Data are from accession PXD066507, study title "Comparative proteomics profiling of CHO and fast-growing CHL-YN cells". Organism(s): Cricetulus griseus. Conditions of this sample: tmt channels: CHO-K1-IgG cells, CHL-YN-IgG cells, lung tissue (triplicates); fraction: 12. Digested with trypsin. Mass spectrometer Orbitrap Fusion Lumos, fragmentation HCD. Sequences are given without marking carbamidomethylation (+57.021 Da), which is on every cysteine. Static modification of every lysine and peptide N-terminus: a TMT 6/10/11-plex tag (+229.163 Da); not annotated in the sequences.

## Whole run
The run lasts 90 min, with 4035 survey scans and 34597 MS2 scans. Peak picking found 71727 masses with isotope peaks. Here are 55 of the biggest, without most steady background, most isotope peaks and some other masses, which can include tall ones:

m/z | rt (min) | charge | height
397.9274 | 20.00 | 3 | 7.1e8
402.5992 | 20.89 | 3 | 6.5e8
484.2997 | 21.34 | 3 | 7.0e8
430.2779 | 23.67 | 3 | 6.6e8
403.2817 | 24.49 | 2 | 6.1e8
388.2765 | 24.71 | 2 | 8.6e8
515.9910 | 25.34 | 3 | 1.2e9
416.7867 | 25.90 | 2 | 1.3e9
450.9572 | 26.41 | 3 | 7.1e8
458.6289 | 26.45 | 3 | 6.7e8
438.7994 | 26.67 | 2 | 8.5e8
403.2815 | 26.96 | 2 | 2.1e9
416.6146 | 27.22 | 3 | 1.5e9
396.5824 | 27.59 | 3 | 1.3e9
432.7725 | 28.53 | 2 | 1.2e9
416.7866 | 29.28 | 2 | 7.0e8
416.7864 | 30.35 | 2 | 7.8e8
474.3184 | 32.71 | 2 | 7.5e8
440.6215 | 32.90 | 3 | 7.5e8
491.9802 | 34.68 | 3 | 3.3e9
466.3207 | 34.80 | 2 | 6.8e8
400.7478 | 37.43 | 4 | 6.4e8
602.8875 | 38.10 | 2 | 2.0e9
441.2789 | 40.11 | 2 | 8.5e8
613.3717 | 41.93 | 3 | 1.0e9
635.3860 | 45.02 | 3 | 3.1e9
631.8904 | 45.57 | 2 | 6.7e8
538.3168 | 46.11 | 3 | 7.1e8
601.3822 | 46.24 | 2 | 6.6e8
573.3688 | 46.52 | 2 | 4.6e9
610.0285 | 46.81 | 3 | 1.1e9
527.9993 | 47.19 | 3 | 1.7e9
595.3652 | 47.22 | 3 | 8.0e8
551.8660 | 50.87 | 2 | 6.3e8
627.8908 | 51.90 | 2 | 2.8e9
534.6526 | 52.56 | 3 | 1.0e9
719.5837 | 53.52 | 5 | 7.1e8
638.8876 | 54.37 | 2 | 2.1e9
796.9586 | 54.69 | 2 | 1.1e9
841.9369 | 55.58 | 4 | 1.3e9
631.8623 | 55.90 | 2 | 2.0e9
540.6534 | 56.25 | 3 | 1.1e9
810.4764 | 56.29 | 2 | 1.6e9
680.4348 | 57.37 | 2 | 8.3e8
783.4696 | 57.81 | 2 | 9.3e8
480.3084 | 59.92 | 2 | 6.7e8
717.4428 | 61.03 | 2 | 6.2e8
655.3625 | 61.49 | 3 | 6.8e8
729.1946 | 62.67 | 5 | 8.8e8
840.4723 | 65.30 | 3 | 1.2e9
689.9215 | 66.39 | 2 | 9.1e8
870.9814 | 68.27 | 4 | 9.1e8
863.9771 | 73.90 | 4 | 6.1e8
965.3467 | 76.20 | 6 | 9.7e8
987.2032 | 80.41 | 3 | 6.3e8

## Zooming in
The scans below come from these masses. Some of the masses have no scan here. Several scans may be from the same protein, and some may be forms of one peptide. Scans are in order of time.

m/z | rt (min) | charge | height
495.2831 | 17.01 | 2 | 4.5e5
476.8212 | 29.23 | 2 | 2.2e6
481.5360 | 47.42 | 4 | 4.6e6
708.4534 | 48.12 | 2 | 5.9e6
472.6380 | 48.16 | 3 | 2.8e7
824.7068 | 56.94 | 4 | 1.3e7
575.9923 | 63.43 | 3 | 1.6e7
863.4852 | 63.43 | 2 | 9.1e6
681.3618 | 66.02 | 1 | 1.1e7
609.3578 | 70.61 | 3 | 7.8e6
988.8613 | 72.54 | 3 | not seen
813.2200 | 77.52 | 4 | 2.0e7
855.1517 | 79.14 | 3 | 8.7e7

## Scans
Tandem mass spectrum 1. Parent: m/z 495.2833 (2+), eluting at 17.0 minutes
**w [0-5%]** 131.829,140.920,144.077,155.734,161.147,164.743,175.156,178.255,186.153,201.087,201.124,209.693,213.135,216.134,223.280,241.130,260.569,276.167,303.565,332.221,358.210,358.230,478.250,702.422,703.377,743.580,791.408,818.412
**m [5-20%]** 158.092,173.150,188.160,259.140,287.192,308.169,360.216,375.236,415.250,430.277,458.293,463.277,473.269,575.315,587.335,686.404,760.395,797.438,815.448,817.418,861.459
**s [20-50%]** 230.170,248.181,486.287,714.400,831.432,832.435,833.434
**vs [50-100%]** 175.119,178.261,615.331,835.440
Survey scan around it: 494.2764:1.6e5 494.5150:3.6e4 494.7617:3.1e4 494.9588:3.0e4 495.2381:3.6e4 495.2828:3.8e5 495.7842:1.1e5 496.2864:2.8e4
Fragment assignments: 175.119 is y1 +R, 276.167 is y2 +T, 375.236 is y3 +V, 575.315 is y5 +AE, 703.377 is y6 +Q, 287.192 is b1 +G, 415.250 is b2 +Q, 486.287 is b3 +A, 615.331 is b4 +E, 714.400 is b5 +V, 815.448 is b6 +T, 158.092 is y1-NH3, 259.140 is y2-NH3, 358.210 is y3-NH3, 797.438 is b6-H2O, 458.293 is a3, 587.335 is a4, 686.404 is a5, 230.170 is intact tag
Best candidate: GQAEVTR
Match confidence: almost certain, 99%
Protein: ASXL transcriptional regulator 1 (Asxl1, A0A8C2QCZ0)

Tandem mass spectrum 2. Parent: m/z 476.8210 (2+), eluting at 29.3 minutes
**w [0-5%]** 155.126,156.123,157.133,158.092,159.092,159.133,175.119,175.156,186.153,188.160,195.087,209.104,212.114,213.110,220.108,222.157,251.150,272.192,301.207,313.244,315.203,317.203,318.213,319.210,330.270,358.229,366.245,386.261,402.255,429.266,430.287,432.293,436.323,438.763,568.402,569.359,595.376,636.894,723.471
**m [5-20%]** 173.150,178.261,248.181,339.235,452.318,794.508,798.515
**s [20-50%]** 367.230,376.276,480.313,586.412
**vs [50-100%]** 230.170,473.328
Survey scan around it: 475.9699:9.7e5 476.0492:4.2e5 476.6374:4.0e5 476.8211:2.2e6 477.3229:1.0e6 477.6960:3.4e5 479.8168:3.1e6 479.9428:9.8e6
Fragment assignments: none made
Best candidate: unassigned

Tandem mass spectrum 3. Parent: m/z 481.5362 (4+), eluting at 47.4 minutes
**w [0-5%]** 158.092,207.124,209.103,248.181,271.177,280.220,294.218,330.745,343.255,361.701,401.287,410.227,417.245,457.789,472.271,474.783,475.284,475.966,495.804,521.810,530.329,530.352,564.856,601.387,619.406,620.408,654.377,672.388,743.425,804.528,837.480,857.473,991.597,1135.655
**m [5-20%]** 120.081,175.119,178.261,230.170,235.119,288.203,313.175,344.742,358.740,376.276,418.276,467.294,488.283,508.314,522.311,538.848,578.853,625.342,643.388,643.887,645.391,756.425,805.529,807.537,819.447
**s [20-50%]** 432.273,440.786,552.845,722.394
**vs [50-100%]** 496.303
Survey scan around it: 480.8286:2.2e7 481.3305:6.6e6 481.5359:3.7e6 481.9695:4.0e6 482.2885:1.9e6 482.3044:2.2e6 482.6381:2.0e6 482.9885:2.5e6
Fragment assignments: 175.119 is y1 +R, 288.203 is y2 +L, 417.245 is y3 +E, 488.283 is y4 +A, 625.342 is y5 +H, 313.175 is y5++, 722.394 is y6 +P, 361.701 is y6++, 819.447 is y7 +P, 410.227 is y7++, 522.311 is y11+++, 358.740 is b2++ +EK, 432.273 is b3++ +F, 991.597 is b4 +Q, 496.303 is b4++, 552.845 is b5++ +I, 158.092 is y1-NH3, 271.177 is y2-NH3, 207.124 is PH-CO internal, 209.103 is HA internal, 235.119 is PH internal, 120.081 is F immonium, 230.170 is intact tag
Best candidate: EKFQIPPHAELR
Match confidence: almost certain, 99%
Protein: peptidylprolyl isomerase (A0A8C2MV34)
Another precursor seems to contribute: KTPEELLR (3+), giving 401.287 is y3, 530.329 is y4, 756.425 is y6, 857.473 is y7

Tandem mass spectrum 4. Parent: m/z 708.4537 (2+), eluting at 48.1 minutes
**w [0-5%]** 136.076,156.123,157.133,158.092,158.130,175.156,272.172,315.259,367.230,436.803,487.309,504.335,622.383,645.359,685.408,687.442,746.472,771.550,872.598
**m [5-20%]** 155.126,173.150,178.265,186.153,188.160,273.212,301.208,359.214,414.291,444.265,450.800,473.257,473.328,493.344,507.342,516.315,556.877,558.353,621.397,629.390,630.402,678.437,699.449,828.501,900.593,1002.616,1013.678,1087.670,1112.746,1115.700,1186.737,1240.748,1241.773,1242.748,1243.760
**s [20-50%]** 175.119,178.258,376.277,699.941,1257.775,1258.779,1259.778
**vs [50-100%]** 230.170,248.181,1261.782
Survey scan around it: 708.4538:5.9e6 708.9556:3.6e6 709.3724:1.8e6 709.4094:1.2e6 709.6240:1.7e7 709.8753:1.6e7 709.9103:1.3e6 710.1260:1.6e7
Fragment assignments: 175.119 is y1 +R, 516.315 is y4 +IVE, 645.359 is y5 +E, 1002.616 is y6 +K, 1115.700 is y7 +L, 558.353 is y7++, 301.208 is b1 +A, 414.291 is b2 +L, 771.550 is b3 +K, 900.593 is b4 +E, 450.800 is b4++, 1013.678 is b5 +I, 507.342 is b5++, 1112.746 is b6 +V, 556.877 is b6++, 621.397 is b7++ +E, 158.092 is y1-NH3, 273.212 is a1, 872.598 is a4, 699.449 is precursor-H2O++, 699.941 is precursor-NH3++, 230.170 is intact tag
Best candidate: ALKEIVER
Match confidence: almost certain, 99%
Protein: Caprin-1 isoform X2 (Caprin1, A0A9J7JVV4)

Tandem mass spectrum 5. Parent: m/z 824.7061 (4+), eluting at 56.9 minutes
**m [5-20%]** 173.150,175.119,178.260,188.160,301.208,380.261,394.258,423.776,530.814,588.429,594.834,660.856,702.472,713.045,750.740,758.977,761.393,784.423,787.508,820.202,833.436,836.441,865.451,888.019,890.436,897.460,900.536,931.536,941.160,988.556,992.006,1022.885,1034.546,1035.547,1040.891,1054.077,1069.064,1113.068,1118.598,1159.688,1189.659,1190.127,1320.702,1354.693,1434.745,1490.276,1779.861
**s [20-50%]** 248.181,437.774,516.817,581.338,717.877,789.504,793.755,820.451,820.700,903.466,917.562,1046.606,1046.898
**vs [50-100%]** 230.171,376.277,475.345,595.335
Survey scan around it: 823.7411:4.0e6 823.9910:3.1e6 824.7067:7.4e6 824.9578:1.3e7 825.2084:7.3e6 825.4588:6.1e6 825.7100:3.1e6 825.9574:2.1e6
Fragment assignments: 376.277 is y1 +K, 475.345 is y2 +V, 588.429 is y3 +I, 702.472 is y4 +N, 789.504 is y5 +S, 917.562 is y6 +Q, 1046.606 is y7 +E, 1159.688 is y8 +L, 758.977 is y9++ +K, 888.019 is y11++ +EE, 931.536 is y12++ +S, 988.556 is y13++ +N, 1054.077 is y14++ +M, 1118.598 is y15++ +E, 301.208 is b1 +A, 787.508 is b3 +KE, 394.258 is b3++, 437.774 is b4++ +S, 530.814 is b5++ +W, 1189.659 is b6 +E, 595.335 is b6++, 1320.702 is b7 +M, 660.856 is b7++, 1434.745 is b8 +N, 717.877 is b8++, 761.393 is b9++ +S, 1779.861 is b11 +EE, 890.436 is b11++, 1069.064 is b12++ +K, 713.045 is b12+++, 750.740 is b13+++ +L, 1190.127 is b14++ +E, 793.755 is b14+++, 836.441 is b15+++ +Q, 865.451 is b16+++ +S, 1354.693 is b17++ +N, 903.466 is b17+++, 941.160 is b18+++ +I, 900.536 is y6-NH3, 820.202 is precursor-H2O++++, 820.451 is precursor-NH3++++, 230.171 is intact tag, 820.700 is precursor-NH3++++ isotope
Best candidate: AKESWEMNSEEKLEQSNIVK
Match confidence: almost certain, 99%
Protein: peptidylprolyl isomerase (A0A8C2MV34)

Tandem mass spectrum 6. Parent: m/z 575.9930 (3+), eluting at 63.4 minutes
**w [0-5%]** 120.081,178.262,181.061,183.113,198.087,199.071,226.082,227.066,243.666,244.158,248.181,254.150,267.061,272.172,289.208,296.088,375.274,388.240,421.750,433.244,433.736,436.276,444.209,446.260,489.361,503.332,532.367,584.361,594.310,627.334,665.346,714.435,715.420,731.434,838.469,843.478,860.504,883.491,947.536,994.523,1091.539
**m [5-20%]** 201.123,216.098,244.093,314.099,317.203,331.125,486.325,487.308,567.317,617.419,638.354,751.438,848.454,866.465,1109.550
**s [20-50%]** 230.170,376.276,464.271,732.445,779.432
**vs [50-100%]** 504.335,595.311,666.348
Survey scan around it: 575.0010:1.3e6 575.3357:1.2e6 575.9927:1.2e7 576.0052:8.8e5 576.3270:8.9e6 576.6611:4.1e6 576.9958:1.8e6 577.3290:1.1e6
Fragment assignments: 376.276 is y1 +K, 504.335 is y2 +Q, 617.419 is y3 +I, 732.445 is y4 +D, 860.504 is y5 +Q, 947.536 is y6 +S, 317.203 is b1 +S, 464.271 is b2 +F, 595.311 is b3 +M, 666.348 is b4 +A, 779.432 is b5 +L, 866.465 is b6 +S, 994.523 is b7 +Q, 1109.550 is b8 +D, 486.325 is y2-H2O, 487.308 is y2-NH3, 244.158 is y2-NH3++, 714.435 is y4-H2O, 715.420 is y4-NH3, 843.478 is y5-NH3, 421.750 is y5-H2O++, 446.260 is b2-H2O, 848.454 is b6-H2O, 1091.539 is b8-H2O, 289.208 is a1, 436.276 is a2, 567.317 is a3, 638.354 is a4, 751.438 is a5, 838.469 is a6, 183.113 is LS-H2O internal, 198.087 is SQ-H2O internal, 201.123 is LS internal, 216.098 is SQ internal, 244.093 is QD internal, 331.125 is SQD internal, 444.209 is LSQD internal, 120.081 is F immonium, 230.170 is intact tag
Best candidate: SFMALSQDIQK
Match confidence: almost certain, 99%
Protein: Caprin-1 isoform X2 (Caprin1, A0A9J7JVV4)

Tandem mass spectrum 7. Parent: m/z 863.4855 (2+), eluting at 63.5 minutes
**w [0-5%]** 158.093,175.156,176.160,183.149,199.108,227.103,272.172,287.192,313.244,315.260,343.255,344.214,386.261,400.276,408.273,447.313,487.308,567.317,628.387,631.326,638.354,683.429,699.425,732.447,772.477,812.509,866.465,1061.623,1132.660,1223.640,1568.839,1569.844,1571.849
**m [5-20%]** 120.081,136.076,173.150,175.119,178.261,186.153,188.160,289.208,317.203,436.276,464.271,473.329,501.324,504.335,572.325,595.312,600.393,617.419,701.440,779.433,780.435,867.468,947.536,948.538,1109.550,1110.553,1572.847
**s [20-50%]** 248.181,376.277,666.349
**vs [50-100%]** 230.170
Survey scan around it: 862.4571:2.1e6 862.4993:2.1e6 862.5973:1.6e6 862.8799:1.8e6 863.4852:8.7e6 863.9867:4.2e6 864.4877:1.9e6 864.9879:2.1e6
Same neutral mass as scan 6, at another charge and at about the same time. Recurring here: scan 6's b5, b6, b8, y1, y2, y3, y4 and y6.
Fragment assignments: 376.277 is y1 +K, 504.335 is y2 +Q, 617.419 is y3 +I, 732.447 is y4 +D, 947.536 is y6 +SQ, 317.203 is b1 +S, 464.271 is b2 +F, 595.312 is b3 +M, 666.349 is b4 +A, 779.433 is b5 +L, 866.465 is b6 +S, 1109.550 is b8 +QD, 487.308 is y2-NH3, 600.393 is y3-NH3, 289.208 is a1, 436.276 is a2, 567.317 is a3, 638.354 is a4, 120.081 is F immonium, 230.170 is intact tag, 948.538 is y6 isotope
Best candidate: SFMALSQDIQK
Match confidence: almost certain, 99%
Protein: Caprin-1 isoform X2 (Caprin1, A0A9J7JVV4)

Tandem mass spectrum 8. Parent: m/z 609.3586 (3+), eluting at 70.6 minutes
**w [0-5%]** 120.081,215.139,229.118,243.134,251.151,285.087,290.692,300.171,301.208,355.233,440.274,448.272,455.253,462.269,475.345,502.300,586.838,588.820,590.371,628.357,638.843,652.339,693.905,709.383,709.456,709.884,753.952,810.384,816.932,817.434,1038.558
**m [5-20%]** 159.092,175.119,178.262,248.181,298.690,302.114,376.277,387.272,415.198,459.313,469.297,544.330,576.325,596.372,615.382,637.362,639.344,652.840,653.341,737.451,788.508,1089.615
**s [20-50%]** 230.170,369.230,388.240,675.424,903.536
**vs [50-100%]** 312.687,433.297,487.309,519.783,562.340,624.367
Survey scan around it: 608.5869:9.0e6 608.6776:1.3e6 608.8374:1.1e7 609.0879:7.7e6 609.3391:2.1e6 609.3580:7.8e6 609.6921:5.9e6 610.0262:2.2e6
Fragment assignments: 376.277 is y1 +K, 433.297 is y2 +G, 562.340 is y3 +E, 675.424 is y4 +L, 788.508 is y5 +L, 903.536 is y6 +D, 1089.615 is y7 +W, 301.208 is b1 +A, 388.240 is b2 +S, 487.309 is b3 +V, 624.367 is b4 +H, 312.687 is b4++, 737.451 is b5 +L, 369.230 is b5++, 462.269 is b6++ +W, 1038.558 is b7 +D, 519.783 is b7++, 576.325 is b8++ +L, 544.330 is y3-H2O, 469.297 is b3-H2O, 459.313 is a3, 596.372 is a4, 709.456 is a5, 215.139 is LE-CO internal, 229.118 is DL internal, 243.134 is LE internal, 251.151 is HL internal, 300.171 is LW internal, 302.114 is WD internal, 415.198 is LWD internal, 159.092 is W immonium, 230.170 is intact tag
Best candidate: ASVHLWDLLEGK
Match confidence: almost certain, 99%
Protein: Caprin-1 isoform X2 (Caprin1, A0A9J7JVV4)

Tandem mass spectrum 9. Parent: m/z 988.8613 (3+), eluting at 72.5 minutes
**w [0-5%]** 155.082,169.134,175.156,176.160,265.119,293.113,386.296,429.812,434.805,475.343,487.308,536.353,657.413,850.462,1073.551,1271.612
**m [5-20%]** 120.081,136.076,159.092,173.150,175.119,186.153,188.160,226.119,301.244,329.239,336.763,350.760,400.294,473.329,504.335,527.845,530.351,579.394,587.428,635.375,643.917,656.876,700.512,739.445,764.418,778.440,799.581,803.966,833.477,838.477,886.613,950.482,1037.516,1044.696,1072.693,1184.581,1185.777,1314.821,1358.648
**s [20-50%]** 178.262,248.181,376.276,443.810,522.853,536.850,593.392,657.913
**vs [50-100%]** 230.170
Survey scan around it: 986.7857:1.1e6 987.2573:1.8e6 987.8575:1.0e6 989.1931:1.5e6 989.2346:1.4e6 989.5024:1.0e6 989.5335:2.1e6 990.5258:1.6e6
Fragment assignments: 376.276 is y1 +K, 504.335 is y2 +Q, 635.375 is y3 +M, 764.418 is y4 +E, 950.482 is y6 +GE, 1037.516 is y7 +S, 1184.581 is y8 +F, 1271.612 is y9 +S, 1358.648 is y10 +S, 587.428 is b1 +K, 700.512 is b2 +I, 350.760 is b2++, 799.581 is b3 +V, 400.294 is b3++, 886.613 is b4 +S, 443.810 is b4++, 1072.693 is b5 +W, 536.850 is b5++, 1185.777 is b6 +L, 593.392 is b6++, 1314.821 is b7 +E, 657.913 is b7++, 739.445 is b8++ +Y, 803.966 is b9++ +E, 487.308 is y2-NH3, 434.805 is b4-H2O++, 527.845 is b5-H2O++, 838.477 is b10-H2O++, 1044.696 is a5, 265.119 is EY-CO internal, 293.113 is EY internal, 120.081 is F immonium, 136.076 is Y immonium, 159.092 is W immonium, 230.170 is intact tag
Best candidate: KIVSWLEYESSFSGEEMQK
Match confidence: almost certain, 99%
Protein: peptidylprolyl isomerase (A0A8C2MV34)

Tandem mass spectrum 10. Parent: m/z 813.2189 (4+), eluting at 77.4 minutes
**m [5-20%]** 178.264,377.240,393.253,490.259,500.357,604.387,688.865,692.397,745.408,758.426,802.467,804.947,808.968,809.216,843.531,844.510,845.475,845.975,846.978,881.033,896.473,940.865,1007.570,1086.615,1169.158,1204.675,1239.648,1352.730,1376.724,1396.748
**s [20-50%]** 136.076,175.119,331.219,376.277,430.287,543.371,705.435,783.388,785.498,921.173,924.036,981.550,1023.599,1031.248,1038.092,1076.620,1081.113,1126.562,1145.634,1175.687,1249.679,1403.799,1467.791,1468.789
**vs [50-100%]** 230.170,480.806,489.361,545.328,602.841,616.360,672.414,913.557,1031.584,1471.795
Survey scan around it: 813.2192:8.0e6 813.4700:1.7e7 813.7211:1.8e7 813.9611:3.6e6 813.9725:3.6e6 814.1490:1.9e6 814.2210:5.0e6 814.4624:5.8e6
Fragment assignments: 376.277 is y1 +K, 489.361 is y2 +L, 604.387 is y3 +D, 705.435 is y4 +T, 480.806 is y6++ +VR, 545.328 is y7++ +E, 1204.675 is y8 +D, 602.841 is y8++, 1376.724 is y10 +GD, 688.865 is y10++, 745.408 is y11++ +L, 924.036 is y12++ +K, 616.360 is y12+++, 981.550 is y13++ +D, 1038.092 is y14++ +L, 692.397 is y14+++, 1169.158 is y16++ +YV, 940.865 is y20+++, 331.219 is b1 +T, 430.287 is b2 +V, 543.371 is b3 +L, 672.414 is b4 +E, 785.498 is b5 +L, 913.557 is b6 +Q, 1076.620 is b7 +Y, 1175.687 is b8 +V, 1403.799 is b10 +LD, 881.033 is b11++ +K, 1023.599 is b14++ +LGD, 1081.113 is b15++ +D, 1145.634 is b16++ +E, 921.173 is b20+++, 843.531 is y5-H2O, 844.510 is y5-NH3, 1471.795 is y11-H2O, 808.968 is precursor-NH3++++, 136.076 is Y immonium, 230.170 is intact tag, 809.216 is precursor-NH3++++ isotope
Best candidate: TVLELQYVLDKLGDDEVRTDLK
Match confidence: almost certain, 99%
Protein: Caprin-1 isoform X2 (Caprin1, A0A9J7JVV4)

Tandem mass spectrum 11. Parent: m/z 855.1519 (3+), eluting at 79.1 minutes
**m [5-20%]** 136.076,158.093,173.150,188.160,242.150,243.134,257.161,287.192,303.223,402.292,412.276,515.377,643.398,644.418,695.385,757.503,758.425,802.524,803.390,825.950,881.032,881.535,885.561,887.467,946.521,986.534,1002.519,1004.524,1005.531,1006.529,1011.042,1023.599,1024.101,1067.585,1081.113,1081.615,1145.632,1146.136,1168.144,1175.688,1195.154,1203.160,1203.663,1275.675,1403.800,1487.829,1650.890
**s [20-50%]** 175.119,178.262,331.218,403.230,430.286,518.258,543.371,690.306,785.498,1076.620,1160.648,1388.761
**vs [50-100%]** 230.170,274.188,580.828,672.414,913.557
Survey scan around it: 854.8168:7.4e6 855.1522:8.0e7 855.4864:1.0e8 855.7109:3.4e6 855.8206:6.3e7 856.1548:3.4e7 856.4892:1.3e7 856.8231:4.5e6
Compared with scan 10, this peptide measures about 686.41 Da lighter. Recurring here: that scan's b6, b7, b8, b10, b11++, b14++, b15++ and b16++. Moved by the same mass, divided by the ion's charge: that scan's y8 to 518.258 (y4 here), y10 to 690.306 (y6 here), y12++ to 580.828 (y8++ here), y16++ to 825.950 (y12++ here).
Fragment assignments: 175.119 is y1 +R, 274.188 is y2 +V, 403.230 is y3 +E, 518.258 is y4 +D, 690.306 is y6 +GD, 803.390 is y7 +L, 1160.648 is y8 +K, 580.828 is y8++, 1275.675 is y9 +D, 1388.761 is y10 +L, 1487.829 is y11 +V, 1650.890 is y12 +Y, 825.950 is y12++, 946.521 is y14++ +LQ, 1011.042 is y15++ +E, 1067.585 is y16++ +L, 331.218 is b1 +T, 430.286 is b2 +V, 543.371 is b3 +L, 672.414 is b4 +E, 785.498 is b5 +L, 913.557 is b6 +Q, 1076.620 is b7 +Y, 1175.688 is b8 +V, 1403.800 is b10 +LD, 881.032 is b11++ +K, 1023.599 is b14++ +LGD, 1081.113 is b15++ +D, 1145.632 is b16++ +E, 158.093 is y1-NH3, 257.161 is y2-NH3, 412.276 is b2-H2O, 303.223 is a1, 402.292 is a2, 515.377 is a3, 644.418 is a4, 757.503 is a5, 885.561 is a6, 242.150 is LQ internal, 243.134 is LE internal, 643.398 is DKLG internal, 136.076 is Y immonium, 230.170 is intact tag, 881.535 is b11++ isotope, 1024.101 is b14++ isotope, 1081.615 is b15++ isotope, 1146.136 is b16++ isotope
Best candidate: TVLELQYVLDKLGDDEVR
Match confidence: almost certain, 99%
Protein: Caprin-1 isoform X2 (Caprin1, A0A9J7JVV4)

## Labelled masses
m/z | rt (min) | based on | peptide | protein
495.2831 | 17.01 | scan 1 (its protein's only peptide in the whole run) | GQAEVTR | Asxl1 (rests on one peptide)
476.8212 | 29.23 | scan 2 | not assigned | -
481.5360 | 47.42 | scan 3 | EKFQIPPHAELR | peptidylprolyl isomerase (A0A8C2MV34)
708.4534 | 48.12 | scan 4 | ALKEIVER | Caprin1
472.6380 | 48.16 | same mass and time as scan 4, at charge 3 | ALKEIVER | Caprin1
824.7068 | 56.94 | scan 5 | AKESWEMNSEEKLEQSNIVK | peptidylprolyl isomerase (A0A8C2MV34)
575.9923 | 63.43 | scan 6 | SFMALSQDIQK | Caprin1
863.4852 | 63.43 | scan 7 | SFMALSQDIQK | Caprin1
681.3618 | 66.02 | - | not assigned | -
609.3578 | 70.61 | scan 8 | ASVHLWDLLEGK | Caprin1
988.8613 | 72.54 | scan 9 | KIVSWLEYESSFSGEEMQK | peptidylprolyl isomerase (A0A8C2MV34)
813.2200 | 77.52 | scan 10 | TVLELQYVLDKLGDDEVRTDLK | Caprin1
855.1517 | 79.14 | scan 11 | TVLELQYVLDKLGDDEVR | Caprin1

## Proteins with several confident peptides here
- Scans 3, 5 and 9: 3 peptides of peptidylprolyl isomerase (A0A8C2MV34). These scans cover residues 233-244, 255-274 and 295-313 of its 458 residues.
- Scans 4, 6, 7, 8, 10 and 11: 5 peptides of Caprin-1 isoform X2 (Caprin1, A0A9J7JVV4). These scans cover residues 113-123, 146-167, 208-219 and 230-237 of its 707 residues.